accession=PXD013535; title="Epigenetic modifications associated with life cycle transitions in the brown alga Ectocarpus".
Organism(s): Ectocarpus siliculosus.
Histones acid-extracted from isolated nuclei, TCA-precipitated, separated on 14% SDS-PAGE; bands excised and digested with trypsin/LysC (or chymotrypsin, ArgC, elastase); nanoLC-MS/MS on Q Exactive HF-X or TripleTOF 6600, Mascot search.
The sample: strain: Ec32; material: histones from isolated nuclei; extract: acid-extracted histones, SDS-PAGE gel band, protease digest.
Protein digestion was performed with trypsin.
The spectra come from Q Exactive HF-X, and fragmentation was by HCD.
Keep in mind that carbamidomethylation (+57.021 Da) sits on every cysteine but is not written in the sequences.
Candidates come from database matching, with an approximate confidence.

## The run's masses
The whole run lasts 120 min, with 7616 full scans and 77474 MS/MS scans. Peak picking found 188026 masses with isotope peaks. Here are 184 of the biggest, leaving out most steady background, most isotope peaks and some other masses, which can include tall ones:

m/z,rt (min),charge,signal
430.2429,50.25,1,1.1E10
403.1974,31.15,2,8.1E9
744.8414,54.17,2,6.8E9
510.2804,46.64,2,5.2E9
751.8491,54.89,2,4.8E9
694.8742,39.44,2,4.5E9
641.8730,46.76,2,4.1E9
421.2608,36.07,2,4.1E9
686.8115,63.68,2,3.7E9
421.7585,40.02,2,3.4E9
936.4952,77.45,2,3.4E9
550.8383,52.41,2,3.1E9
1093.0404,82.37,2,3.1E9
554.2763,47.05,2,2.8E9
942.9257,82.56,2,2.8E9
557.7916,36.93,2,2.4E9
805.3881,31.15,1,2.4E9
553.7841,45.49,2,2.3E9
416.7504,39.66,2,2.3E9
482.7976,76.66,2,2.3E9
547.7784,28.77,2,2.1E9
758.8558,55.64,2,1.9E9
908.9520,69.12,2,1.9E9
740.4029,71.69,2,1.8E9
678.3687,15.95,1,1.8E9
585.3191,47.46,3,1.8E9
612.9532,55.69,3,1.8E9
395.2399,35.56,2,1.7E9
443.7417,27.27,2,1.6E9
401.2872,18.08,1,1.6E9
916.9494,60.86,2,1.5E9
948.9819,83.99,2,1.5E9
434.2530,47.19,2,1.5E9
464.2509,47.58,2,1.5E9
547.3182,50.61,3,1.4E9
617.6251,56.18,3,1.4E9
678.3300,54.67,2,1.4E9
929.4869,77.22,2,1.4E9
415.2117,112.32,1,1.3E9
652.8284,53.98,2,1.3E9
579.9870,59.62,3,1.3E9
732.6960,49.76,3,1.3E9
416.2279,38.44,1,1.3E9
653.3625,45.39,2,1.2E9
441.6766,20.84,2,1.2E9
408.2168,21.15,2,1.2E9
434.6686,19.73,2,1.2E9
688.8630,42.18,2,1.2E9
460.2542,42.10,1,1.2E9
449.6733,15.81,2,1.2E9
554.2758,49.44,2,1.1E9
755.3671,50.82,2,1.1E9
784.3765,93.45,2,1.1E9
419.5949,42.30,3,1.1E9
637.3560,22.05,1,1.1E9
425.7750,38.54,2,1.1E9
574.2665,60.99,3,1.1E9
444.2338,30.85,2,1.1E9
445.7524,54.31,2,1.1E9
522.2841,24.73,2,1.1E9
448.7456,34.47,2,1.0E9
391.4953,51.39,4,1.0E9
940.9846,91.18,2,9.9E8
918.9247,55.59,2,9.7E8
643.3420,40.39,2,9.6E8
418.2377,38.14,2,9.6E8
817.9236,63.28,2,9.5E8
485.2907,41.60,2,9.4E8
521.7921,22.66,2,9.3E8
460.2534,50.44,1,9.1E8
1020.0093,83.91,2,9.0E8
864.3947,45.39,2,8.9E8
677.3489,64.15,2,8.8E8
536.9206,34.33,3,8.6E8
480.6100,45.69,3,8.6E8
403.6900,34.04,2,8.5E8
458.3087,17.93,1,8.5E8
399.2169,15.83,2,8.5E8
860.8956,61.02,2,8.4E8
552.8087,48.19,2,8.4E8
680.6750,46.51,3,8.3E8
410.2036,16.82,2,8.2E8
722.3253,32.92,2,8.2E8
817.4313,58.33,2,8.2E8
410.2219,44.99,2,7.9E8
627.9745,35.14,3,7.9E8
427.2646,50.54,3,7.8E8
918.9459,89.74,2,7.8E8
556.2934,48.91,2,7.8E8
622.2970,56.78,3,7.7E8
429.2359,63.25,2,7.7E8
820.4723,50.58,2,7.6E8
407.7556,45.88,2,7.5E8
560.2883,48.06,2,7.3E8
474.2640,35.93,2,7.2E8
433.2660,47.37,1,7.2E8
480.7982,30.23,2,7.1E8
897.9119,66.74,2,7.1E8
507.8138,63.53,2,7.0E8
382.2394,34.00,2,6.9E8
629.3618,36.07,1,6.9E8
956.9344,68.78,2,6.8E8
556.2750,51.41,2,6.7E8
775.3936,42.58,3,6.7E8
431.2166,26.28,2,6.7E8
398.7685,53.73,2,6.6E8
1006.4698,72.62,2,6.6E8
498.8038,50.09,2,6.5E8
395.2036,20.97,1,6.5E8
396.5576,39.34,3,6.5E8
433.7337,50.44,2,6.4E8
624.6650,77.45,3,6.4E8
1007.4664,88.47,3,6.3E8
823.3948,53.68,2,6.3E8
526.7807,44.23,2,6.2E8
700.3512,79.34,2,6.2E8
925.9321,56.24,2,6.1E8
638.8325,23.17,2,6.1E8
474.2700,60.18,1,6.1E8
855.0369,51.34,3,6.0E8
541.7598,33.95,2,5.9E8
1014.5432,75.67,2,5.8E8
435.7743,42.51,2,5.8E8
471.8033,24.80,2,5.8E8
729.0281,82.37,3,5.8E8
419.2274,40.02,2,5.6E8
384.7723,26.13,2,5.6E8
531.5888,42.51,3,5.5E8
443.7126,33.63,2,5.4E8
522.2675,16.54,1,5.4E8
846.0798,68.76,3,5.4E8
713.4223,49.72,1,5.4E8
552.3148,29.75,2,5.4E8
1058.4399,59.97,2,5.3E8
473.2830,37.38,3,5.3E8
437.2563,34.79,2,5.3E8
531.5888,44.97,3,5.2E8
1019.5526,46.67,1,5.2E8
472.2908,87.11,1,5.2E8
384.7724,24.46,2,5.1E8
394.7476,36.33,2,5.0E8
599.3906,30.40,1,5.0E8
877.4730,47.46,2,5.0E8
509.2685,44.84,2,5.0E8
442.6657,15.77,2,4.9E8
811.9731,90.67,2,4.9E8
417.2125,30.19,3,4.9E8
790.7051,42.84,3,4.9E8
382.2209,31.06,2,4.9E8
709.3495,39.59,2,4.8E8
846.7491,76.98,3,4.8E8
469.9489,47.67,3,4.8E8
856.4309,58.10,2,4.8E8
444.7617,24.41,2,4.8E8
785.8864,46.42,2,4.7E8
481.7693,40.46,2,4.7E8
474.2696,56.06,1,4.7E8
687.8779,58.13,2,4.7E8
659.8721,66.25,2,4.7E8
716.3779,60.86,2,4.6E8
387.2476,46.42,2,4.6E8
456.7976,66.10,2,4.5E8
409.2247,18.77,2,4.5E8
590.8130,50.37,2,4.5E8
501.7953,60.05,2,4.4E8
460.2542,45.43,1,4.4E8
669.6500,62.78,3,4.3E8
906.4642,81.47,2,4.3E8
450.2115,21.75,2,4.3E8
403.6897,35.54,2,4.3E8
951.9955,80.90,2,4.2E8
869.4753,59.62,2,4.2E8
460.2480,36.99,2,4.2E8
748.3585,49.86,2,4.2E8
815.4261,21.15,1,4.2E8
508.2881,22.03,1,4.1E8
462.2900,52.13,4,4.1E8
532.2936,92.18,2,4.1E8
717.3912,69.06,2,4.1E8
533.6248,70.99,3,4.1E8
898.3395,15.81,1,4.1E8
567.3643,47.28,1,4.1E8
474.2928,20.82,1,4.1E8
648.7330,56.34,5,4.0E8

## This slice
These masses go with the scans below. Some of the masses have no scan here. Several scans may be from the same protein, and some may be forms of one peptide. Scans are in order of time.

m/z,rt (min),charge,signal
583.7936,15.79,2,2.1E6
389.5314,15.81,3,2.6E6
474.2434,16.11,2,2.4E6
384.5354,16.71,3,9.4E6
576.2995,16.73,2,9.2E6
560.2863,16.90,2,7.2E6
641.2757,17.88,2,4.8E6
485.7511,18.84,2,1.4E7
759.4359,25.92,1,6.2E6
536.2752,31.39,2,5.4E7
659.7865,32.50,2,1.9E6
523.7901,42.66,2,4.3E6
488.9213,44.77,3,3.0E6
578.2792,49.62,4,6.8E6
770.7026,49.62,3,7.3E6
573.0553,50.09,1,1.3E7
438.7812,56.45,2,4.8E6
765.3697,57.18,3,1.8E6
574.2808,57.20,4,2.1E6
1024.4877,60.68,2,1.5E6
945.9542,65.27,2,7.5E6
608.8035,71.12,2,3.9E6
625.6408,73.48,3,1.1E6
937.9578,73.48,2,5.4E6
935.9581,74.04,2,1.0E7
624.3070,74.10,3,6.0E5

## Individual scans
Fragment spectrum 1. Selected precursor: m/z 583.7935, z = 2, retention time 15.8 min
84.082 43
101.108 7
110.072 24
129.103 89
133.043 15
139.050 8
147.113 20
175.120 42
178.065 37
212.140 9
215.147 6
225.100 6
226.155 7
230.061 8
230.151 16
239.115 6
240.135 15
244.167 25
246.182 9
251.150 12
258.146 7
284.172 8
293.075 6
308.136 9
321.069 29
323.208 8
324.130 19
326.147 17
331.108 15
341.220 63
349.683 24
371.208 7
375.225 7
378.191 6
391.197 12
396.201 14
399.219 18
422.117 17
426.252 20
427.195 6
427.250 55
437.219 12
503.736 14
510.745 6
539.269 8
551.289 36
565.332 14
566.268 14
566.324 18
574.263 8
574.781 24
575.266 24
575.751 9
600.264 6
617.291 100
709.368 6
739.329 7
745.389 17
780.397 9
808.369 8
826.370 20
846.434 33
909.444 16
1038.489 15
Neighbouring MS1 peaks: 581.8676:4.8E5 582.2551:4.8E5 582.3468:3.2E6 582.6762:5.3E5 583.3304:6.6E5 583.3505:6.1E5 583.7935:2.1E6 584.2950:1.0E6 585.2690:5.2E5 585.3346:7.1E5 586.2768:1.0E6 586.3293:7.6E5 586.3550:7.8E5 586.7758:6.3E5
Candidate: KEEASGHSPPK
Conf.: 0.99
Other possibilities: none in contention
Source protein: Uncharacterized protein (Esi_0039_0042, D7FZW7)
Ion assignments: 129.103 y1-H2O+ | 341.220 y3+ | 84.082 imm K-NH3 | 244.167 y2+ | 110.072 imm H | 826.370 b8+ | 147.113 y1+ | 909.444 y9+ | 230.151 a2+ | 240.135 b2-H2O+ | 1038.489 y10+ | 780.397 y8+ | 323.208 y3-H2O+ | 808.369 b8-H2O+ | 101.108 a1+ | 226.155 y2-H2O+ | 258.146 b2+ | 709.368 y7+ | 510.745 b10++
Likely interfering peptide: CCTKPESER, 2+, precursor 583.75. Ions: 175.120 y1+ | 321.069 b2+ | 391.197 y3+ | 422.117 b3+ | 617.291 y5+ | 745.389 y6+ | 846.434 y7+

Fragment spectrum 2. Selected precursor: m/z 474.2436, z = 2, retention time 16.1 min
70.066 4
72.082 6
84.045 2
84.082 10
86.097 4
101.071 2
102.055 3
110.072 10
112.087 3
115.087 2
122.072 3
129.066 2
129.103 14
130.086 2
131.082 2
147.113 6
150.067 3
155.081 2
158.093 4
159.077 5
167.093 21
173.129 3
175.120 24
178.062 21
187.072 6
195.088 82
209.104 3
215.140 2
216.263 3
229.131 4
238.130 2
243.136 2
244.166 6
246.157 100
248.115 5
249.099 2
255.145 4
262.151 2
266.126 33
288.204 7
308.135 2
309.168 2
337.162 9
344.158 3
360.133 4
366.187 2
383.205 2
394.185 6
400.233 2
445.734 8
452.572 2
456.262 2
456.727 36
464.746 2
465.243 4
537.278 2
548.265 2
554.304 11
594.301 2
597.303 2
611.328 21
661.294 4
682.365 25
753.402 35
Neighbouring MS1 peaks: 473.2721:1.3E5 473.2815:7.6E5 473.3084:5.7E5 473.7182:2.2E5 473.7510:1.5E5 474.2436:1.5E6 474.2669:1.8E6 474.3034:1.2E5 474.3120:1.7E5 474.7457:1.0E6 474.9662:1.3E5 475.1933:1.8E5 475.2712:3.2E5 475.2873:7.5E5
Candidate: GHAAGPGPQR
Conf.: 0.99
Other possibilities: none in contention
Source protein: Uncharacterized protein (Esi_0039_0042, D7FZW7)
Ion assignments: 195.088 b2+ | 753.402 y8+ | 266.126 b3+ | 682.365 y7+ | 175.120 y1+ | 167.093 a2+ | 611.328 y6+ | 554.304 y5+ | 110.072 imm H | 337.162 b4+ | 445.734 y9++ | 394.185 b5+ | 248.115 b3-H2O+ | 70.066 imm P | 465.243 precursor-H2O++ | 158.093 y1-NH3+ | 112.087 imm R-NH3 | 209.104 internal HA | 101.071 imm Q | 537.278 y5-NH3+ | 383.205 y3-NH3+ | 84.045 imm Q-NH3 | 548.265 b7+ | 366.187 a5+ | 594.301 y6-NH3+ | 400.233 y3+ | 309.168 a4+ | 129.066 internal AG | 238.130 a3+ | 155.081 internal GP

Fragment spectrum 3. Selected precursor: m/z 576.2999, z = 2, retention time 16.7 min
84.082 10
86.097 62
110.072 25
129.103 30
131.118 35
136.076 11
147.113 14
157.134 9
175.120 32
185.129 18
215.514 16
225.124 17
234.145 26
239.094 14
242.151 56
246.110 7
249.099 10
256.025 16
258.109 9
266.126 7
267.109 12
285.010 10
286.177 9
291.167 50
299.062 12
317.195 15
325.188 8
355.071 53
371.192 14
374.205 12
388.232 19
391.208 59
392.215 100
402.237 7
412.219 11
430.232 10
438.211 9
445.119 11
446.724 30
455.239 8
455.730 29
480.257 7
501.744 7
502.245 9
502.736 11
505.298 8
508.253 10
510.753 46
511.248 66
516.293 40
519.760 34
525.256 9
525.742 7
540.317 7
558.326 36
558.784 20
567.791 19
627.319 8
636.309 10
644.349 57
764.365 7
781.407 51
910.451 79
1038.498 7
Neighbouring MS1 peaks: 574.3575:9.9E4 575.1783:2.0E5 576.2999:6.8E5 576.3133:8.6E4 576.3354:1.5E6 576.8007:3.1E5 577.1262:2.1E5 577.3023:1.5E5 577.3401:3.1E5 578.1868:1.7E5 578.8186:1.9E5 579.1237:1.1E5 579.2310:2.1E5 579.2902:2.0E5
Candidate: IQEHQQAAAR
Conf.: 0.99
Other possibilities: none in contention
Source protein: Uncharacterized protein (Esi_0039_0042, D7FZW7)
Ion assignments: 910.451 y8+ | 511.248 y9-NH3++ | 86.097 imm L/I | 391.208 y7++ | 644.349 y6+ | 242.151 b2+ | 781.407 y7+ | 510.753 y9-H2O++ | 516.293 y5+ | 519.760 y9++ | 175.120 y1+ | 446.724 y8-H2O++ | 455.730 y8++ | 110.072 imm H | 388.232 y4+ | 567.791 precursor-NH3++ | 225.124 b2-NH3+ | 317.195 y3+ | 371.192 b3+ | 267.109 internal EH | 636.309 b5+ | 508.253 b4+ | 249.099 internal EH-H2O | 258.109 internal QE | 627.319 y6-NH3+ | 1038.498 y9+ | 266.126 internal HQ | 764.365 b6+ | 480.257 a4+

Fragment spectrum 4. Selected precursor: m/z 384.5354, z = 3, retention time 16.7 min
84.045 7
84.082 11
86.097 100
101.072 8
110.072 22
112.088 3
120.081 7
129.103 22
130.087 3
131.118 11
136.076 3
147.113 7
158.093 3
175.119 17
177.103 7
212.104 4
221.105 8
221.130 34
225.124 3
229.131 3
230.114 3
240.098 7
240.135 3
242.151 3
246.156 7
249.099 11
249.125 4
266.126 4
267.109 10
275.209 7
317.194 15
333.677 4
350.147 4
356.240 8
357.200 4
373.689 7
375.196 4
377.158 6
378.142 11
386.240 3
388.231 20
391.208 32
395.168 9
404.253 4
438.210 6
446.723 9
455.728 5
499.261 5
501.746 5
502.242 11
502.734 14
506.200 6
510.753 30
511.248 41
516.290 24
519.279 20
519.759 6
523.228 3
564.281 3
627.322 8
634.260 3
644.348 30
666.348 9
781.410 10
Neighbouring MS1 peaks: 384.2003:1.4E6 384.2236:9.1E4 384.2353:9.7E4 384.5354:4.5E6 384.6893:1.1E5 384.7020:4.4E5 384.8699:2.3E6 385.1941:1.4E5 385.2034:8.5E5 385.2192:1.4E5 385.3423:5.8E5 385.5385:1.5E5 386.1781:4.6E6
Same neutral mass as scan 3, in a different charge state and at about the same time. Recurring here: scan 3's y3+, y4+, y5+, y6+, y7+, y7++, y8++ and y9++.
Candidate: IQEHQQAAAR
Conf.: 0.99
Other possibilities: none in contention
Source protein: Uncharacterized protein (Esi_0039_0042, D7FZW7)
Ion assignments: 86.097 imm L/I | 511.248 y9-NH3++ | 391.208 y7++ | 510.753 y9-H2O++ | 644.348 y6+ | 516.290 y5+ | 110.072 imm H | 388.231 y4+ | 175.119 y1+ | 317.194 y3+ | 249.099 internal EH-H2O | 781.410 y7+ | 267.109 internal EH | 395.168 internal QEH | 446.723 y8-H2O++ | 101.072 imm Q | 627.322 y6-NH3+ | 246.156 y2+ | 84.045 imm E-H2O | 377.158 internal QEH-H2O | 519.759 y9++ | 455.728 y8++ | 499.261 y5-NH3+ | 266.126 internal HQ | 242.151 b2+ | 158.093 y1-NH3+ | 523.228 internal QEHQ | 229.131 y2-NH3+ | 112.088 imm R-NH3 | 225.124 b2-NH3+

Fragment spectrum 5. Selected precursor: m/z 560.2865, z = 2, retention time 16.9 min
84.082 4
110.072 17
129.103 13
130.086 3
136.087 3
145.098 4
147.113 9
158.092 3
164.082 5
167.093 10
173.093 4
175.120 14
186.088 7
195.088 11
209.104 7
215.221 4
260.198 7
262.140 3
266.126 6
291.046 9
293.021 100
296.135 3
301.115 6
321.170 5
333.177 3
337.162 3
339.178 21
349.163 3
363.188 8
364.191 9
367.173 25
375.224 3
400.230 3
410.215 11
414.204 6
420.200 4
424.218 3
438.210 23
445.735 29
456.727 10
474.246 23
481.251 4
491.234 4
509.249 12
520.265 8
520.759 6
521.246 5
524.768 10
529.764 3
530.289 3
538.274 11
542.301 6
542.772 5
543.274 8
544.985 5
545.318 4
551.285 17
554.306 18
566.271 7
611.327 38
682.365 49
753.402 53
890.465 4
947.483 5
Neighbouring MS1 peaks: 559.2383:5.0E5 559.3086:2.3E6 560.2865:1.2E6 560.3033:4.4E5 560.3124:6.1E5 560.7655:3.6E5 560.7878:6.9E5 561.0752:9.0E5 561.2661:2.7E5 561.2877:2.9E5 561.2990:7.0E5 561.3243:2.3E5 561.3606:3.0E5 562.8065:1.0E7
Relative to scan 2, this peptide measures about 172.09 Da heavier. The peaks in common include that scan's y1+, y3+, y5+, y6+, y7+, y8+ and y9++. Shifted by that mass: that scan's b2+ to 367.173 (b4+ here), b3+ to 438.210 (b5+ here), b4+ to 509.249 (b6+ here), b5+ to 566.271 (b7+ here).
Candidate: ATGHAAGPGPQR
Conf.: 0.99
Other possibilities: none in contention
Source protein: Uncharacterized protein (Esi_0039_0042, D7FZW7)
Ion assignments: 753.402 y8+ | 682.365 y7+ | 611.327 y6+ | 445.735 y9++ | 367.173 b4+ | 438.210 b5+ | 474.246 y10++ | 339.178 a4+ | 554.306 y5+ | 110.072 imm H | 551.285 precursor-H2O++ | 175.120 y1+ | 509.249 b6+ | 410.215 a5+ | 538.274 a7+ | 195.088 internal GH | 167.093 internal GH-CO | 524.768 y11++ | 209.104 internal HA | 566.271 b7+ | 266.126 internal GHA | 947.483 y10+ | 173.093 b2+ | 481.251 a6+ | 491.234 b6-H2O+ | 145.098 a2+ | 420.200 b5-H2O+ | 890.465 y9+ | 337.162 internal GHAA | 400.230 y3+ | 296.135 internal TGH | 349.163 b4-H2O+ | 158.092 y1-NH3+

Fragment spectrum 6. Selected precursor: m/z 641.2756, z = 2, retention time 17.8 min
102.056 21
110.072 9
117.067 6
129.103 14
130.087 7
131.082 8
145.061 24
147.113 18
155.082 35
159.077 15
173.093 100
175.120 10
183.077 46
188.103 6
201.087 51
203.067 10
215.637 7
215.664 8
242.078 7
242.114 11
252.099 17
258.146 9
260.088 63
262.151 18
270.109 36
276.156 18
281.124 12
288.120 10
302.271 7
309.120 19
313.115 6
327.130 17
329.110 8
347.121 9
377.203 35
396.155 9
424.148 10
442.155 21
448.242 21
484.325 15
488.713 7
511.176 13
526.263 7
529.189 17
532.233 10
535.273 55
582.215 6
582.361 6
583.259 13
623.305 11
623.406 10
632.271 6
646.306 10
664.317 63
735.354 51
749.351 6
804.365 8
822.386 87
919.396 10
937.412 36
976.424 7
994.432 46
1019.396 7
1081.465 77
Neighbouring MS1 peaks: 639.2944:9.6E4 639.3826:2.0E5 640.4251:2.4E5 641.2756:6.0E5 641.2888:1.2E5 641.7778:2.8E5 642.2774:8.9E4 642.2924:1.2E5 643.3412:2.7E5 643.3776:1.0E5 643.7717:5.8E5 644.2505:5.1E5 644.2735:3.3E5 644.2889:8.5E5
Candidate: EASGDSAESATEK
Conf.: 0.99
Other possibilities: none in contention
Source protein: Uncharacterized protein (Esi_0039_0042, D7FZW7)
Ion assignments: 173.093 a2+ | 822.386 y8+ | 1081.465 y11+ | 260.088 internal SGD | 664.317 y6+ | 535.273 y5+ | 201.087 b2+ | 735.354 y7+ | 183.077 b2-H2O+ | 994.432 y10+ | 937.412 y9+ | 270.109 b3-H2O+ | 377.203 y3+ | 145.061 internal SG | 442.155 b5-H2O+ | 448.242 y4+ | 102.056 a1+ | 276.156 y2+ | 147.113 y1+ | 529.189 b6-H2O+ | 327.130 b4-H2O+ | 159.077 internal AS | 129.103 y1-H2O+ | 532.233 y11-H2O++ | 288.120 b3+ | 919.396 y9-H2O+ | 203.067 internal DS | 646.306 y6-H2O+ | 347.121 internal SGDS | 258.146 y2-H2O+ | 131.082 internal AS-CO | 976.424 y10-H2O+ | 488.713 y10-H2O++ | 242.078 internal SGD-H2O | 130.087 y1-NH3+ | 117.067 internal SG-CO | 632.271 precursor-H2O++

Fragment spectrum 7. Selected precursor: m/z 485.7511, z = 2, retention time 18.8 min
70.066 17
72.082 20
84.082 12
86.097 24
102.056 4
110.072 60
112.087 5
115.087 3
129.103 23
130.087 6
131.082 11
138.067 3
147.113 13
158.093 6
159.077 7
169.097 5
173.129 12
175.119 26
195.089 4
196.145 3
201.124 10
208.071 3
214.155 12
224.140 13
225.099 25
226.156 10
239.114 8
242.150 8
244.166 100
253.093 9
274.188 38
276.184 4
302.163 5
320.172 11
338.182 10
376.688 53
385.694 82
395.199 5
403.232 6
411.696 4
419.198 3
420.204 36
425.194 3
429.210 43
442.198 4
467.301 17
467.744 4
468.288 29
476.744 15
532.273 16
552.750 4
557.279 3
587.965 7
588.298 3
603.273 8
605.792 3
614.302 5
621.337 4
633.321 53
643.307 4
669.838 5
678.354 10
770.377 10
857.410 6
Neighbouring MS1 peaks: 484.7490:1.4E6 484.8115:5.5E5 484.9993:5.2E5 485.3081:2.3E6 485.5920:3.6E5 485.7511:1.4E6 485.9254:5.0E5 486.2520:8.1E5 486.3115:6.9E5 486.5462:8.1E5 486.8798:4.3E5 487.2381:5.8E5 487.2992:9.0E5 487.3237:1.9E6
Candidate: LSHTEEVR
Conf.: 0.99
Other possibilities: none in contention
Source protein: Uncharacterized protein (Esi_0039_0042, D7FZW7)
Ion assignments: 385.694 y6++ | 110.072 imm H | 633.321 y5+ | 376.688 y6-H2O++ | 429.210 y7++ | 274.188 y2+ | 420.204 y7-H2O++ | 175.119 y1+ | 225.099 internal SH | 86.097 imm L/I | 72.082 imm V | 532.273 y4+ | 476.744 precursor-H2O++ | 173.129 a2+ | 320.172 b3-H2O+ | 201.124 b2+ | 770.377 y6+ | 338.182 b3+ | 239.114 internal HT | 158.093 y1-NH3+ | 403.232 y3+ | 857.410 y7+ | 112.087 imm R-NH3 | 102.056 imm E

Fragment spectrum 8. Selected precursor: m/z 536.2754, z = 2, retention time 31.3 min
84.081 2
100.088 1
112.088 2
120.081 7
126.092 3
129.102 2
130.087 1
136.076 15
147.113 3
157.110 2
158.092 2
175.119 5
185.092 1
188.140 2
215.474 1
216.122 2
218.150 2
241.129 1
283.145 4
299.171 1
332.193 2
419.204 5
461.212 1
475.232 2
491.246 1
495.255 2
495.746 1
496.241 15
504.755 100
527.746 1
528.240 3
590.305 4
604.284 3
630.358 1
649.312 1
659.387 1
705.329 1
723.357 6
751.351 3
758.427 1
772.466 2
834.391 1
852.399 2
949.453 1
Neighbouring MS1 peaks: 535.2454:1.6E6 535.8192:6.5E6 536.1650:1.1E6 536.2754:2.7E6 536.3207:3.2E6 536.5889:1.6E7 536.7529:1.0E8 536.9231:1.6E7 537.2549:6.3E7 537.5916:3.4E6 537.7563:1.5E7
Candidate: SPEQEALAAR
Conf.: 0.90
Other possibilities: none in contention
Source protein: Uncharacterized protein (Esi_0039_0042, D7FZW7)
Ion assignments: 175.119 y1+ | 157.110 y1-H2O+ | 158.092 y1-NH3+ | 112.088 imm R-NH3 | 758.427 y7+ | 185.092 b2+ | 630.358 y6+

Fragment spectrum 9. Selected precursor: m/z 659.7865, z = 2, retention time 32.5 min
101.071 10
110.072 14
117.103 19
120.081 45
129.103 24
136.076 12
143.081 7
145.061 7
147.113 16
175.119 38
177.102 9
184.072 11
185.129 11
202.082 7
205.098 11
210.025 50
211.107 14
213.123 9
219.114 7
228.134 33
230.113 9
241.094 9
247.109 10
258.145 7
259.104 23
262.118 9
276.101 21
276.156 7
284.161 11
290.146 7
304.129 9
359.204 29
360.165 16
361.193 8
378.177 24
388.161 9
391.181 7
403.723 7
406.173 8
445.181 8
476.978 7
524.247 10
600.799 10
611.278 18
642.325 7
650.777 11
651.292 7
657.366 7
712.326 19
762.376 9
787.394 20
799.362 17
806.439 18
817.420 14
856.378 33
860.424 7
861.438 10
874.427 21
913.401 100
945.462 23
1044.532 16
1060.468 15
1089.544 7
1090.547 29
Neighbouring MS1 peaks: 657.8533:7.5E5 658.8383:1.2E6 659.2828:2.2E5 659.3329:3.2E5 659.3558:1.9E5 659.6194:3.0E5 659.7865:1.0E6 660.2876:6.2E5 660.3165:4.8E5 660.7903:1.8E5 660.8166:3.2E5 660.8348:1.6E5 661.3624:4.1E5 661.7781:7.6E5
Candidate: GSGGFGGSTSYADR
Conf.: 0.99
Other possibilities: none in contention
Source protein: RRM domain-containing protein (Esi_0048_0102, D7G2Q3)
Ion assignments: 913.401 y9+ | 120.081 imm F | 175.119 y1+ | 856.378 y8+ | 378.177 a5+ | 259.104 b4+ | 712.326 y6+ | 611.278 y5+ | 799.362 y7+ | 1060.468 y10+ | 136.076 imm Y | 650.777 precursor-H2O++ | 205.098 internal GF | 184.072 b3-H2O+ | 524.247 y4+ | 177.102 internal GF-CO | 388.161 b5-H2O+ | 262.118 internal GGF | 241.094 b4-H2O+ | 406.173 b5+ | 445.181 b6-H2O+ | 391.181 y7-H2O++ | 145.061 b2+ | 202.082 b3+ | 290.146 y2+

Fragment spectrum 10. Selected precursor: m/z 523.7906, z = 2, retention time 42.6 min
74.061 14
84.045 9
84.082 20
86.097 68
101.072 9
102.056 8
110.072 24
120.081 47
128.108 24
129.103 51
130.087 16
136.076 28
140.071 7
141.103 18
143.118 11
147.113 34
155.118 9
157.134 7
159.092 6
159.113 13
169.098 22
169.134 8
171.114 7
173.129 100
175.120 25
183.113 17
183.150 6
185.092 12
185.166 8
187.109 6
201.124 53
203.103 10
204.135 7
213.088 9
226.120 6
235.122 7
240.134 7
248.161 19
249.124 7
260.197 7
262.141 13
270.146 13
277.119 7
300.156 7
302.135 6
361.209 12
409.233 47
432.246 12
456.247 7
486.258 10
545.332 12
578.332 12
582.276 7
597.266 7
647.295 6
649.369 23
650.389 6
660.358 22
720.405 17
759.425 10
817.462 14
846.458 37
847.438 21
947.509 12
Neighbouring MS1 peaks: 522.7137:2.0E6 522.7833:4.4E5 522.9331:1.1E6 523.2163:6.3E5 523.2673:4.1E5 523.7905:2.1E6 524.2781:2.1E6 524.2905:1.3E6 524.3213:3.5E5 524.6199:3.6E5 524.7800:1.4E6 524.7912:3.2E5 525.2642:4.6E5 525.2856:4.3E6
Candidate: VTSVDLAVDK
Conf.: 0.99
Other possibilities: none in contention
Source protein: RRM domain-containing protein (Esi_0048_0102, D7G2Q3)
Ion assignments: 173.129 a2+ | 86.097 imm L/I | 201.124 b2+ | 129.103 y1-H2O+ | 846.458 y8+ | 147.113 y1+ | 660.358 y6+ | 84.082 imm K-NH3 | 183.113 b2-H2O+ | 130.087 y1-NH3+ | 74.061 imm T | 262.141 y2+ | 270.146 b3-H2O+ | 361.209 y3+ | 432.246 y4+ | 545.332 y5+ | 947.509 y9+ | 759.425 y7+ | 300.156 internal DLA | 302.135 internal SVD

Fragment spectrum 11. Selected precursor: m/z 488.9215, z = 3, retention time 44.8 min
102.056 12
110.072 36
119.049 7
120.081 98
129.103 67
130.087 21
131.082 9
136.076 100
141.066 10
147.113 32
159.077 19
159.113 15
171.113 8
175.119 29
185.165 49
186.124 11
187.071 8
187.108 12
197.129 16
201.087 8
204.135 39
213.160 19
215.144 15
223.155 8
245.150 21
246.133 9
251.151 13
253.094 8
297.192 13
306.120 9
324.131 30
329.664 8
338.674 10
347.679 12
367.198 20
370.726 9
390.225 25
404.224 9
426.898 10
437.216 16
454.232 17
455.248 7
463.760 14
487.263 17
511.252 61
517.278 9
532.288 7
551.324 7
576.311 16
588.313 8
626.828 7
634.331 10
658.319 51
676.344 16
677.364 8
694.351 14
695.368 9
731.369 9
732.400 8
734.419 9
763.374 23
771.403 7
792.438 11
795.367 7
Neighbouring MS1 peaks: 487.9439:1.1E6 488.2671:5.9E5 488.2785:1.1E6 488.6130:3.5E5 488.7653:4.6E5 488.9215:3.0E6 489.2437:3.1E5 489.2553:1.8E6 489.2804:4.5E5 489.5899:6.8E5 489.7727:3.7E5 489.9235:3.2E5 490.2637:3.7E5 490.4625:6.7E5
Candidate: ADHLKEIFGSYGK
Conf.: 0.99
Other possibilities: none in contention
Source protein: RRM domain-containing protein (Esi_0048_0102, D7G2Q3)
Ion assignments: 136.076 imm Y | 120.081 imm F | 129.103 y1-H2O+ | 511.252 y5+ | 658.319 y6+ | 204.135 y2+ | 110.072 imm H | 147.113 y1+ | 324.131 b3+ | 130.087 y1-NH3+ | 367.198 y3+ | 159.077 a2+ | 454.232 y4+ | 676.344 b6-H2O+ | 437.216 b4+ | 694.351 b6+ | 251.151 internal HL | 347.679 b6++ | 187.108 y2-NH3+ | 102.056 imm E | 186.124 y2-H2O+ | 338.674 b6-H2O++ | 426.898 y11+++ | 306.120 b3-H2O+ | 404.224 b7++ | 329.664 y6++ | 253.094 internal DH | 223.155 internal HL-CO | 187.071 b2+ | 771.403 y7+

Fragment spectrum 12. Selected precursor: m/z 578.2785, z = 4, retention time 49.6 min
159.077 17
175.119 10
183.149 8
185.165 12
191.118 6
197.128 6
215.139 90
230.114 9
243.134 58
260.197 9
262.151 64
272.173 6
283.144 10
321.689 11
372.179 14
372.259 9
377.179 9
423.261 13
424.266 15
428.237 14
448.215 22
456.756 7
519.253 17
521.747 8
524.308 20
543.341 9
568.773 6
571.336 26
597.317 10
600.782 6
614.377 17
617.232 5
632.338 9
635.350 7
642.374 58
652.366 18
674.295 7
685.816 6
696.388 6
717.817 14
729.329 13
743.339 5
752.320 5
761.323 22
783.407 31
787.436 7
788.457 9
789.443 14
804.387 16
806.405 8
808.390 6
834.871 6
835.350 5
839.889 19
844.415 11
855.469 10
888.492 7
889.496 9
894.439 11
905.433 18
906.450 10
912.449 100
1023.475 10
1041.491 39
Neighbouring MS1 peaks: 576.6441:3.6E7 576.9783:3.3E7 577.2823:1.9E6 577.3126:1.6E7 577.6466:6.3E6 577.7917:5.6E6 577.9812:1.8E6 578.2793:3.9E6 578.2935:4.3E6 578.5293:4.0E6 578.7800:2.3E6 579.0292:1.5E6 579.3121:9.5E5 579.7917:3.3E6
Candidate: GRPLFAFSSM[+15.9949]SAHTGDLAADSR
Conf.: 0.99
Other possibilities: none in contention
Source protein: Uncharacterized protein (Esi_0039_0042, D7FZW7)
Ion assignments: 262.151 y2+ | 642.374 b6+ | 571.336 b5+ | 448.215 y4+ | 839.889 b16++ | 905.433 y9+ | 519.253 y5+ | 614.377 a6+ | 804.387 y8+ | 424.266 b4+ | 717.817 y14++ | 789.443 b7+ | 321.689 b6++ | 175.119 y1+ | 377.179 y3+ | 543.341 a5+ | 632.338 y6+ | 521.747 y10++ | 674.295 y13++ | 834.871 y16++ | 600.782 y12++ | 685.816 y14-CH4SO++ | 752.320 y15-H2O++
Likely interfering peptide: LEEMQTYLK, 2+, precursor 577.79. Ions: 243.134 b2+ | 260.197 y2+ | 372.179 b3+ | 423.261 y3+ | 524.308 y4+ | 652.366 y5+ | 783.407 y6+ | 912.449 y7+ | 1041.491 y8+

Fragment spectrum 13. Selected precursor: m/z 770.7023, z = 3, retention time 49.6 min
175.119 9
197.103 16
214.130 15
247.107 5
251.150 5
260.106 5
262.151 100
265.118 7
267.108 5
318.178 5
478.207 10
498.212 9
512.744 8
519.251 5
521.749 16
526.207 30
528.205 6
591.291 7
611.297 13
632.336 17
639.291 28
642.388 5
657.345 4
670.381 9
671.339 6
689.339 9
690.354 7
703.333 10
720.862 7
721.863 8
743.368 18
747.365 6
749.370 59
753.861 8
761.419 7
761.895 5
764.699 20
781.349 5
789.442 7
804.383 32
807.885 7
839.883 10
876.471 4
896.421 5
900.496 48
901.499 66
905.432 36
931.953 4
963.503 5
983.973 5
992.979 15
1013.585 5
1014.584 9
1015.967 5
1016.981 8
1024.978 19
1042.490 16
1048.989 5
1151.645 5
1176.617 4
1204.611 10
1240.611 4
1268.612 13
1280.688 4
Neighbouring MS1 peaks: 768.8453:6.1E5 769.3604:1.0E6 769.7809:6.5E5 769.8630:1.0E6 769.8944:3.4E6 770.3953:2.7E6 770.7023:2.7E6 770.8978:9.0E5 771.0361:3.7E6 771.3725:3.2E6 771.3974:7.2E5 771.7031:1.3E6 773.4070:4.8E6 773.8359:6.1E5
The same neutral mass as scan 12, in a different charge state and at about the same time. Recurring here: that scan's b16++, y1+, y2+, y5+, y6+, y8+, y9+ and y10++.
Candidate: GRPLFAFSSM[+15.9949]SAHTGDLAADSR
Conf.: 0.99
Other possibilities: none in contention
Source protein: Uncharacterized protein (Esi_0039_0042, D7FZW7)
Ion assignments: 262.151 y2+ | 749.370 precursor-CH4SO+++ | 905.432 y9+ | 804.383 y8+ | 764.699 precursor-H2O+++ | 1024.978 b20++ | 632.336 y6+ | 1042.490 y10+ | 197.103 b2-NH3+ | 521.749 y10++ | 214.130 b2+ | 1268.612 b12+ | 1204.611 b12-CH4SO+ | 839.883 b16++ | 703.333 b13++ | 175.119 y1+ | 512.744 y10-H2O++ | 753.861 b14++ | 789.442 b7+ | 747.365 y7+ | 963.503 b9+ | 519.251 y5+ | 1015.967 b20-H2O++ | 896.421 b17++ | 1048.989 y20++ | 1240.611 a12+ | 876.471 b8+ | 931.953 b18++
Likely interfering peptide: VCEHIPIVLCGNK, 2+, precursor 769.89. Ions: 260.106 b2+ | 318.178 y3+ | 478.207 y4+ | 526.207 b4+ | 591.291 y5+ | 639.291 b5+ | 900.496 y8+ | 1013.585 y9+

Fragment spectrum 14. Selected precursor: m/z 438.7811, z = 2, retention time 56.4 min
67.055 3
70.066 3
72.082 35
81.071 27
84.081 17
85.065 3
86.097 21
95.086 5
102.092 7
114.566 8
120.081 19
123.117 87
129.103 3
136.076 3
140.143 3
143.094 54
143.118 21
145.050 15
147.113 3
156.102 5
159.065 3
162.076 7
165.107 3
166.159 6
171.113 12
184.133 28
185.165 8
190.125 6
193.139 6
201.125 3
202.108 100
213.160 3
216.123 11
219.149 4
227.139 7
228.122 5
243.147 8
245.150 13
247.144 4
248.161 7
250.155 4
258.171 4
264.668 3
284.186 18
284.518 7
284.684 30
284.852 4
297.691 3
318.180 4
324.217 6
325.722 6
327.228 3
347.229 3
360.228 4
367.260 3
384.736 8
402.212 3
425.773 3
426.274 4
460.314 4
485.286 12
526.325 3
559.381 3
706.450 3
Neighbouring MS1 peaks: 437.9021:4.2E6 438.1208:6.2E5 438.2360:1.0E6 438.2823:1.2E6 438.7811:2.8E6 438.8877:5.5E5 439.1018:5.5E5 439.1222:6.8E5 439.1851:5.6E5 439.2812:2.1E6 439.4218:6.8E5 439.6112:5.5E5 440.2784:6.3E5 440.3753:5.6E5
Candidate: VAFVLVTK
Conf.: 0.99
Other possibilities: none in contention
Source protein: RRM domain-containing protein (Esi_0048_0102, D7G2Q3)
Ion assignments: 72.082 imm V | 143.118 a2+ | 86.097 imm L/I | 120.081 imm F | 84.081 imm K-NH3 | 171.113 b2+ | 248.161 y2+ | 460.314 y4+ | 318.180 b3+ | 347.229 y3+ | 147.113 y1+ | 706.450 y6+ | 129.103 y1-H2O+ | 559.381 y5+

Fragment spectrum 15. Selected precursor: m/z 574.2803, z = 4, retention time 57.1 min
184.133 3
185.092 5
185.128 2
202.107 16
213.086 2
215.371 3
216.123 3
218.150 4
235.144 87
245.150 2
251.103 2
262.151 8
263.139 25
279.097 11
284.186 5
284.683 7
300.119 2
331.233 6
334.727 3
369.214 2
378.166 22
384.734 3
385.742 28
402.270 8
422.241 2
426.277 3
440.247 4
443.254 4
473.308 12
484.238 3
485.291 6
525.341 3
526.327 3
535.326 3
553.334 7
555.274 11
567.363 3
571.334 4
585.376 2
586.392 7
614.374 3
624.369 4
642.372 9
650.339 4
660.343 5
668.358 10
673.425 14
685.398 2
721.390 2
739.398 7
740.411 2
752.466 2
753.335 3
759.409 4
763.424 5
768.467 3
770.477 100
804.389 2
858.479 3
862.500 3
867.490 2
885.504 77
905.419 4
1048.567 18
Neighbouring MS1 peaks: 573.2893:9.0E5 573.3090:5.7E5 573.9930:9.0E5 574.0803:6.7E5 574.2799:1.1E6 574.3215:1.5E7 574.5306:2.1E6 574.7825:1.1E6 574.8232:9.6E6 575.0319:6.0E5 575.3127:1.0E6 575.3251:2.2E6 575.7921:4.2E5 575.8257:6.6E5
Against scan 12, the neutral mass is about 15.99 Da lighter. Recurring here: scan 12's b5+, b6+, y2+ and y8+.
Candidate: GRPLFAFSSMSAHTGDLAADSR
Conf.: 0.90
Other possibilities: none in contention
Source protein: Uncharacterized protein (Esi_0039_0042, D7FZW7)
Ion assignments: 642.372 b6+ | 262.151 y2+ | 571.334 b5+ | 614.374 a6+ | 753.335 y15++ | 804.389 y8+

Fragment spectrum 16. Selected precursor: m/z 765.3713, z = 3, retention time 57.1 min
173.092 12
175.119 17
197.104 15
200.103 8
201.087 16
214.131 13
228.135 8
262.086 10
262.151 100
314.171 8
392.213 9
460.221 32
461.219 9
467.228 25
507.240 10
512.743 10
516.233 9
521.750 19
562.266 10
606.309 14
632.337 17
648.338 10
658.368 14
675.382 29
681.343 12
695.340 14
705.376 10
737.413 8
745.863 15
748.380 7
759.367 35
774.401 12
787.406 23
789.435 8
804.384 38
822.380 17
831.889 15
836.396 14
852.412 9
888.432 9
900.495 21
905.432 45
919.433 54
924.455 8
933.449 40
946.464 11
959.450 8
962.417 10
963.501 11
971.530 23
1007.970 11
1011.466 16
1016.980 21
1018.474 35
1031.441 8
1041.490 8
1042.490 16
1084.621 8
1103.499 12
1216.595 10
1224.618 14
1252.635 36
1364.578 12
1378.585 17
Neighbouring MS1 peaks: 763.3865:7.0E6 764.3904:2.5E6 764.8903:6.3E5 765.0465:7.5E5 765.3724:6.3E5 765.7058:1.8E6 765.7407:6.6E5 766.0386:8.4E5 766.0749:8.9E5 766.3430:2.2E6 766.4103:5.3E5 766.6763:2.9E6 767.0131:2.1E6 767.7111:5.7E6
Compared with scan 12, this peptide measures about 15.99 Da lighter. Recurring here: that scan's b7+, y1+, y2+, y6+, y8+, y9+ and y10++. Shifted by that mass, divided by the ion's charge: that scan's b16++ to 831.889.
Candidate: GRPLFAFSSMSAHTGDLAADSR
Conf.: 0.99
Other possibilities: none in contention
Source protein: Uncharacterized protein (Esi_0039_0042, D7FZW7)
Ion assignments: 262.151 y2+ | 905.432 y9+ | 804.384 y8+ | 759.367 precursor-H2O+++ | 1016.980 b20++ | 521.750 y10++ | 175.119 y1+ | 632.337 y6+ | 1042.490 y10+ | 831.889 b16++ | 197.104 b2-NH3+ | 745.863 b14++ | 695.340 b13++ | 214.131 b2+ | 1007.970 b20-H2O++ | 963.501 b9+ | 512.743 y10-H2O++ | 888.432 b17++ | 789.435 b7+

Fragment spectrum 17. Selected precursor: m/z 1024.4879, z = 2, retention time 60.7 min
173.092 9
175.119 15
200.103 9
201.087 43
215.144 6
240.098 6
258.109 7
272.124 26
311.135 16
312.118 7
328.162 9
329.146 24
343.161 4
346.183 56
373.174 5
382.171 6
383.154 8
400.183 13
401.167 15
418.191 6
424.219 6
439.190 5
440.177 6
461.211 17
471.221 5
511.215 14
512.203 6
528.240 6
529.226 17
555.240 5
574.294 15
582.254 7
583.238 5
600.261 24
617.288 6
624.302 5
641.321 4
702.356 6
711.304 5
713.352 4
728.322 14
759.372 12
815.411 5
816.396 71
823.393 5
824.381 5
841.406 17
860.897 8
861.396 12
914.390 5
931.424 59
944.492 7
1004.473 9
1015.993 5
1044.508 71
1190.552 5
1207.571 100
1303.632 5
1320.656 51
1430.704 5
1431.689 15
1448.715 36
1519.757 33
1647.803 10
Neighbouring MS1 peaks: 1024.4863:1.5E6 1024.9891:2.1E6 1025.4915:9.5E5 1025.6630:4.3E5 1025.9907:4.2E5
Candidate: AEAEQAQLYLDGGQLDGNR
Conf.: 0.99
Other possibilities: none in contention
Source protein: RRM domain-containing protein (Esi_0048_0102, D7G2Q3)
Ion assignments: 1207.571 y11+ | 1044.508 y10+ | 816.396 y8+ | 931.424 y9+ | 346.183 y3+ | 1320.656 y12+ | 201.087 b2+ | 1448.715 y13+ | 1519.757 y14+ | 272.124 b3+ | 600.261 b6+ | 329.146 internal AEQ | 841.406 b8+ | 461.211 y4+ | 529.226 b5+ | 311.135 internal AEQ-H2O | 401.167 b4+ | 1431.689 y13-NH3+ | 574.294 y5+ | 175.119 y1+ | 728.322 b7+ | 511.215 b5-H2O+ | 400.183 internal AEQA | 759.372 y7+ | 1647.803 y15+ | 173.092 a2+ | 200.103 internal QA | 328.162 internal QAQ | 1004.473 b9+ | 383.154 b4-H2O+ | 258.109 internal EQ | 582.254 b6-H2O+ | 702.356 y6+ | 240.098 internal EQ-H2O | 512.203 b5-NH3+ | 373.174 a4+ | 824.381 b8-NH3+ | 914.390 y9-NH3+ | 1190.552 y11-NH3+ | 815.411 y15-H2O++ | 583.238 b6-NH3+ | 1303.632 y12-NH3+ | 823.393 b8-H2O+ | 1430.704 y13-H2O+ | 343.161 internal LDGG

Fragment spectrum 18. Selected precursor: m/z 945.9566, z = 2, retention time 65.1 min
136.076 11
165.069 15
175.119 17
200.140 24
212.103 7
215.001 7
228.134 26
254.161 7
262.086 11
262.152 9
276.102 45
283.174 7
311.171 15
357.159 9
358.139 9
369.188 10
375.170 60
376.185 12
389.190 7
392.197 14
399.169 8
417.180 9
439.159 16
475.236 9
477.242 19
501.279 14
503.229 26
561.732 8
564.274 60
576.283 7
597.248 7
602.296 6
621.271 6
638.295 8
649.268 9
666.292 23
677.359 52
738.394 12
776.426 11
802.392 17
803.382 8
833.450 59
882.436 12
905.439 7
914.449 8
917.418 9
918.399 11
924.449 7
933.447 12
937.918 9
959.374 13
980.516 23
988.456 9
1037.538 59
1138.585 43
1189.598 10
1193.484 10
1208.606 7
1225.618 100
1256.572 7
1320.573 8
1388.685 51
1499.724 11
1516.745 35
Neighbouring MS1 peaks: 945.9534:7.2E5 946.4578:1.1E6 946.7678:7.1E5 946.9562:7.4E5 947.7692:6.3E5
Candidate: NLM[+15.9949]QYSTGFGVLSTNSR
Conf.: 0.99
Other possibilities: none in contention
Source protein: Uncharacterized protein (Esi_0039_0042, D7FZW7)
Ion assignments: 1225.618 y12+ | 375.170 b3+ | 564.274 y5+ | 833.450 y8+ | 1037.538 y10+ | 677.359 y6+ | 1388.685 y13+ | 276.102 internal M[+15.9949]Q | 1138.585 y11+ | 1516.745 y14+ | 228.134 b2+ | 503.229 b4+ | 200.140 a2+ | 980.516 y9+ | 666.292 b5+ | 477.242 y4+ | 175.119 y1+ | 311.171 b3-CH4SO+ | 776.426 y7+ | 1499.724 y14-NH3+ | 136.076 imm Y | 649.268 b5-NH3+ | 358.139 b3-NH3+ | 262.152 y2+ | 475.236 a4+ | 357.159 b3-H2O+ | 638.295 a5+ | 602.296 b5-CH4SO+

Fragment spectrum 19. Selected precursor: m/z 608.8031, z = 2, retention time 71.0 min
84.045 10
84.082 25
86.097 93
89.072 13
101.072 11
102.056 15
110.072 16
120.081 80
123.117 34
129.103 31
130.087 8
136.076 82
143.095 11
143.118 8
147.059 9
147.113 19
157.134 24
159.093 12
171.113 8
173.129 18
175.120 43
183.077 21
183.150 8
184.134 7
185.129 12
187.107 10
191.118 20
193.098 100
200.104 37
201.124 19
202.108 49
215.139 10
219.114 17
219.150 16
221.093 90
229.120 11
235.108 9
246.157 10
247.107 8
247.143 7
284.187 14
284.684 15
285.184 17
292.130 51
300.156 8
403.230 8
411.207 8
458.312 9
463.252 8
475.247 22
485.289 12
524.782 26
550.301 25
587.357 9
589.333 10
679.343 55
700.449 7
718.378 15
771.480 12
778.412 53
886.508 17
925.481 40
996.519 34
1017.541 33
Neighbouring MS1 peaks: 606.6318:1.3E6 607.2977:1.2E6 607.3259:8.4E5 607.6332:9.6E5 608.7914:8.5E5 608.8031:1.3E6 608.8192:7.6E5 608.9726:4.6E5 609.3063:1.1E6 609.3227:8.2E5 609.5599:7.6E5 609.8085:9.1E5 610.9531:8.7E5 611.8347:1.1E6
Candidate: GYAFVEFVER
Conf.: 0.99
Other possibilities: none in contention
Source protein: RRM domain-containing protein (Esi_0048_0102, D7G2Q3)
Ion assignments: 193.098 a2+ | 221.093 b2+ | 136.076 imm Y | 120.081 imm F | 679.343 y5+ | 778.412 y6+ | 292.130 b3+ | 175.120 y1+ | 925.481 y7+ | 996.519 y8+ | 550.301 y4+ | 191.118 internal AF-CO | 201.124 internal VE-CO | 219.114 internal AF | 219.150 internal FV-CO | 102.056 imm E | 229.120 internal VE | 84.045 imm E-H2O | 235.108 internal YA | 403.230 y3+ | 247.143 internal FV

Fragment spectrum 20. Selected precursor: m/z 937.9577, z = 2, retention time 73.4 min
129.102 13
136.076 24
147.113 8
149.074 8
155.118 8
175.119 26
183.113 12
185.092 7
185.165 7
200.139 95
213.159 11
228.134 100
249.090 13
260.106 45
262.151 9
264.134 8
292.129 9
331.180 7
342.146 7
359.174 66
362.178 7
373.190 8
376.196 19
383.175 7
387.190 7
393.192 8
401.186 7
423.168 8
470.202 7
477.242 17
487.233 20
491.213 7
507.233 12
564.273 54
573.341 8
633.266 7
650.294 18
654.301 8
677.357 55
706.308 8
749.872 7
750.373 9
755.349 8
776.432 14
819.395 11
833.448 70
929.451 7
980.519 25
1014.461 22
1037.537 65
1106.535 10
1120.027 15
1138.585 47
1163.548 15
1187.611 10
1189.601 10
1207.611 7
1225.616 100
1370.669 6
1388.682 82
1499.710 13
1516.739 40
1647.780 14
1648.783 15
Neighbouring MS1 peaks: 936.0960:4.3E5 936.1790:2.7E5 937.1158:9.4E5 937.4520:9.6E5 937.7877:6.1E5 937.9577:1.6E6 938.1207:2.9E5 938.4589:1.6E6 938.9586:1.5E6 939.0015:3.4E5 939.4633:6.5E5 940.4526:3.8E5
Compared with scan 18, this peptide measures about 16.00 Da lighter. Recurring here: that scan's y7+, y8+, y9+, y10+, y11+, y12+, y13+ and y14+. Shifted by that mass: scan 18's b3+ to 359.174, b4+ to 487.233, b5+ to 650.294.
Candidate: NLMQYSTGFGVLSTNSR
Conf.: 0.99
Other possibilities: none in contention
Source protein: Uncharacterized protein (Esi_0039_0042, D7FZW7)
Ion assignments: 1225.616 y12+ | 228.134 b2+ | 200.139 a2+ | 1388.682 y13+ | 833.448 y8+ | 359.174 b3+ | 1037.537 y10+ | 677.357 y6+ | 564.273 y5+ | 1138.585 y11+ | 260.106 internal MQ | 1516.739 y14+ | 175.119 y1+ | 980.519 y9+ | 136.076 imm Y | 487.233 b4+ | 376.196 y3+ | 650.294 b5+ | 477.242 y4+ | 1648.783 y15+ iso1 | 1647.780 y15+ | 776.432 y7+ | 1499.710 b14+ | 213.159 internal VL | 750.373 y14-H2O++ iso1 | 292.129 internal QY | 262.151 y2+ | 423.168 internal MQY | 373.190 internal LMQ | 264.134 internal QY-CO | 749.872 y14-H2O++ | 1207.611 y12-H2O+ | 342.146 b3-NH3+ | 331.180 a3+ | 929.451 precursor-NH3++ | 185.165 internal VL-CO | 633.266 b5-NH3+ | 1370.669 y13-H2O+

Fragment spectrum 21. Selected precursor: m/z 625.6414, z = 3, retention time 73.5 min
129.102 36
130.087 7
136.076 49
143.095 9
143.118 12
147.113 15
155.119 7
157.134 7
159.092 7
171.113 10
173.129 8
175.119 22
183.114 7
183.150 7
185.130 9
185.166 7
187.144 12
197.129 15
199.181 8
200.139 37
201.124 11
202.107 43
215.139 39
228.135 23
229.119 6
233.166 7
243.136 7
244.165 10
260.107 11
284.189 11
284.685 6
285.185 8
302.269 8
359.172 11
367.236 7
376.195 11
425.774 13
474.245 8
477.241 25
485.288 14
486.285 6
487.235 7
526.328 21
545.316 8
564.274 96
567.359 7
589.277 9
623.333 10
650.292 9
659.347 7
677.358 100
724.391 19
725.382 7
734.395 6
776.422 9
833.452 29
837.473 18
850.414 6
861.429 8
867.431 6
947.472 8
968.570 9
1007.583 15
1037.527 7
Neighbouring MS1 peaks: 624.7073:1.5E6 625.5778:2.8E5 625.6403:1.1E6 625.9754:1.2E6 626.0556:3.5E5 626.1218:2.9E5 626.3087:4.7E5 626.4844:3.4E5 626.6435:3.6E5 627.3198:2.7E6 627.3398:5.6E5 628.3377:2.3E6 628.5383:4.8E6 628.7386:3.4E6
Same neutral mass as scan 20, at another charge and at about the same time. The peaks in common include scan 20's y1+, y3+, y4+, y5+, y6+, y7+, y8+ and y10+.
Candidate: NLMQYSTGFGVLSTNSR
Conf.: 0.99
Other possibilities: none in contention
Source protein: Uncharacterized protein (Esi_0039_0042, D7FZW7)
Ion assignments: 677.358 y6+ | 564.274 y5+ | 136.076 imm Y | 200.139 a2+ | 833.452 y8+ | 477.241 y4+ | 228.135 b2+ | 175.119 y1+ | 260.107 internal MQ | 376.195 y3+ | 201.124 internal LS | 359.172 b3+ | 776.422 y7+ | 650.292 b5+ | 173.129 internal LS-CO | 1037.527 y10+ | 659.347 y6-H2O+ | 487.235 b4+ | 183.114 internal LS-H2O

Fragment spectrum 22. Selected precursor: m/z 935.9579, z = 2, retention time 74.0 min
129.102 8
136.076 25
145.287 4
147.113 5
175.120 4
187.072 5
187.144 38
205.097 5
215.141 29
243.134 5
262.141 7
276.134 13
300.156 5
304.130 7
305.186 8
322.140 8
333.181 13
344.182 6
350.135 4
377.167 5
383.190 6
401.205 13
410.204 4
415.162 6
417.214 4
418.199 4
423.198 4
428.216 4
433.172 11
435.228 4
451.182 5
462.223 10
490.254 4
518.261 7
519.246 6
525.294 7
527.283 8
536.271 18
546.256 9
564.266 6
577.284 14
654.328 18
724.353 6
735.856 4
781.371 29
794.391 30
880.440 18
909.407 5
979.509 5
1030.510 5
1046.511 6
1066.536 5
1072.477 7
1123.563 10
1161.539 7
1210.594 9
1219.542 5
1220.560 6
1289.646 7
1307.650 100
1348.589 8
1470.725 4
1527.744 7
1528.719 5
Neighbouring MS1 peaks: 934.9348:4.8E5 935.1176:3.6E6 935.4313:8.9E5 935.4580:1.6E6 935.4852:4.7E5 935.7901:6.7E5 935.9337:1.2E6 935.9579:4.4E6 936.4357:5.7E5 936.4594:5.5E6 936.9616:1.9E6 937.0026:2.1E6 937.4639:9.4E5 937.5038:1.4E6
Candidate: TLEGYPSGSVVGFSLDDK
Conf.: 0.99
Other possibilities: none in contention
Source protein: Uncharacterized protein (Esi_0039_0042, D7FZW7)
Ion assignments: 1307.650 y13+ | 187.144 a2+ | 781.371 y7+ | 215.141 b2+ | 136.076 imm Y | 536.271 a5+ | 880.440 y8+ | 654.328 y13++ | 577.284 y5+ | 401.205 b4+ | 1123.563 y11+ | 1210.594 y12+ | 546.256 b5-H2O+ | 129.102 y1-H2O+ | 527.283 internal PSGSVV | 262.141 y2+ | 1527.744 y15+ | 1289.646 y13-H2O+ | 344.182 b3+ | 724.353 y6+ | 383.190 b4-H2O+ | 564.266 b5+ | 187.072 internal EG | 243.134 internal LE | 205.097 internal GF | 979.509 y9+ | 1066.536 y10+ | 377.167 y3+ | 300.156 internal LEG | 147.113 y1+ | 428.216 internal PSGSV | 350.135 internal EGY | 735.856 y14++ | 1470.725 y14+ | 490.254 y4+

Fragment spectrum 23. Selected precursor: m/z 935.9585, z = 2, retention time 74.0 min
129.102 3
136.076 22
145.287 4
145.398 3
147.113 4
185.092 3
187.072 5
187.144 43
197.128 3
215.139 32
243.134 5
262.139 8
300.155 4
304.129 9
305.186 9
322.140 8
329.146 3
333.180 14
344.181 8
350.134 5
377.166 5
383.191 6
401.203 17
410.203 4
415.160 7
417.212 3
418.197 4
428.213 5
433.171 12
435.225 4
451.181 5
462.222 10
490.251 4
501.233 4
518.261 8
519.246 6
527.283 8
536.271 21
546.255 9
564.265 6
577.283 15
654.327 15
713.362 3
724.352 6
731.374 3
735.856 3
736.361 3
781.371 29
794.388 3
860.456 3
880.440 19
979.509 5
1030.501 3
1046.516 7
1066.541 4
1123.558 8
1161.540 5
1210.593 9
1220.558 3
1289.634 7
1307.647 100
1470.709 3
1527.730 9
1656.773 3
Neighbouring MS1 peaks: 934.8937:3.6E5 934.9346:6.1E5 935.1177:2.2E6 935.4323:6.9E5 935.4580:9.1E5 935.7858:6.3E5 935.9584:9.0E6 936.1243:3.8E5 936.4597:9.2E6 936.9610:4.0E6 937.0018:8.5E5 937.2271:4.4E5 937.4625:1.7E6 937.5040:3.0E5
The same precursor as scan 22 and at about the same time. Recurring here: that scan's y10+, y11+, y12+, y13+, y13++, y14+, y14++ and y15+.
Candidate: TLEGYPSGSVVGFSLDDK
Conf.: 0.99
Other possibilities: none in contention
Source protein: Uncharacterized protein (Esi_0039_0042, D7FZW7)
Ion assignments: 1307.647 y13+ | 187.144 a2+ | 215.139 b2+ | 781.371 y7+ | 136.076 imm Y | 536.271 a5+ | 880.440 y8+ | 401.203 b4+ | 654.327 y13++ | 577.283 y5+ | 1210.593 y12+ | 546.255 b5-H2O+ | 1527.730 y15+ | 344.181 b3+ | 1123.558 y11+ | 527.283 internal PSGSVV | 262.139 y2+ | 1289.634 y13-H2O+ | 564.265 b5+ | 383.191 b4-H2O+ | 724.352 y6+ | 377.166 y3+ | 187.072 internal EG | 243.134 internal LE | 350.134 internal EGY | 428.213 internal PSGSV | 979.509 y9+ | 1066.541 y10+ | 300.155 internal LEG | 490.251 y4+ | 147.113 y1+ | 329.146 internal PSGS | 129.102 y1-H2O+ | 1656.773 y16+ | 1470.709 y14+ | 197.128 b2-H2O+ | 736.361 y14++ iso1 | 185.092 internal PS | 735.856 y14++

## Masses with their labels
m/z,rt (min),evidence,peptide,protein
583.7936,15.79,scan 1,KEEASGHSPPK,Uncharacterized protein (D7FZW7)
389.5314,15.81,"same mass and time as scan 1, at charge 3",KEEASGHSPPK,Uncharacterized protein (D7FZW7)
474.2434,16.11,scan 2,GHAAGPGPQR,Uncharacterized protein (D7FZW7)
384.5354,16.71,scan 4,IQEHQQAAAR,Uncharacterized protein (D7FZW7)
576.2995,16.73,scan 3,IQEHQQAAAR,Uncharacterized protein (D7FZW7)
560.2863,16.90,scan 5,ATGHAAGPGPQR,Uncharacterized protein (D7FZW7)
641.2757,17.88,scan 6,EASGDSAESATEK,Uncharacterized protein (D7FZW7)
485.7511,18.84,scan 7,LSHTEEVR,Uncharacterized protein (D7FZW7)
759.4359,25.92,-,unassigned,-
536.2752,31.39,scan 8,SPEQEALAAR,Uncharacterized protein (D7FZW7)
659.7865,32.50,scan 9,GSGGFGGSTSYADR,RRM domain-containing protein (D7G2Q3)
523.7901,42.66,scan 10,VTSVDLAVDK,RRM domain-containing protein (D7G2Q3)
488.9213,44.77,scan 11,ADHLKEIFGSYGK,RRM domain-containing protein (D7G2Q3)
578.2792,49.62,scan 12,GRPLFAFSSM[+15.9949]SAHTGDLAADSR,Uncharacterized protein (D7FZW7)
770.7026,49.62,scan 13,GRPLFAFSSM[+15.9949]SAHTGDLAADSR,Uncharacterized protein (D7FZW7)
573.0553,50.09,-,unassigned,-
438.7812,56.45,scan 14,VAFVLVTK,RRM domain-containing protein (D7G2Q3)
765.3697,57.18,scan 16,GRPLFAFSSMSAHTGDLAADSR,Uncharacterized protein (D7FZW7)
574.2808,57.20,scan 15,GRPLFAFSSMSAHTGDLAADSR,Uncharacterized protein (D7FZW7)
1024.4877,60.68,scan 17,AEAEQAQLYLDGGQLDGNR,RRM domain-containing protein (D7G2Q3)
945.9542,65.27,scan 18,NLM[+15.9949]QYSTGFGVLSTNSR,Uncharacterized protein (D7FZW7)
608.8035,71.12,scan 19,GYAFVEFVER,RRM domain-containing protein (D7G2Q3)
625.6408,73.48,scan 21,NLMQYSTGFGVLSTNSR,Uncharacterized protein (D7FZW7)
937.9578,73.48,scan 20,NLMQYSTGFGVLSTNSR,Uncharacterized protein (D7FZW7)
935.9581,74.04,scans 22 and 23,TLEGYPSGSVVGFSLDDK,Uncharacterized protein (D7FZW7)
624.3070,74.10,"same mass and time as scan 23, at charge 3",TLEGYPSGSVVGFSLDDK,Uncharacterized protein (D7FZW7)

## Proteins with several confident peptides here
- Scans 1, 2, 3, 4, 5, 6, 7, 8, 12, 13, 15, 16, 18, 20, 21, 22 and 23: 10 peptides of Uncharacterized protein (Esi_0039_0042, D7FZW7). These scans cover residues 2-122 of its 300 residues.
- Scans 9, 10, 11, 14, 17 and 19: 6 peptides of RRM domain-containing protein (Esi_0048_0102, D7G2Q3). These scans cover residues 13-35, 42-70, 73-80 and 176-189 of its 314 residues.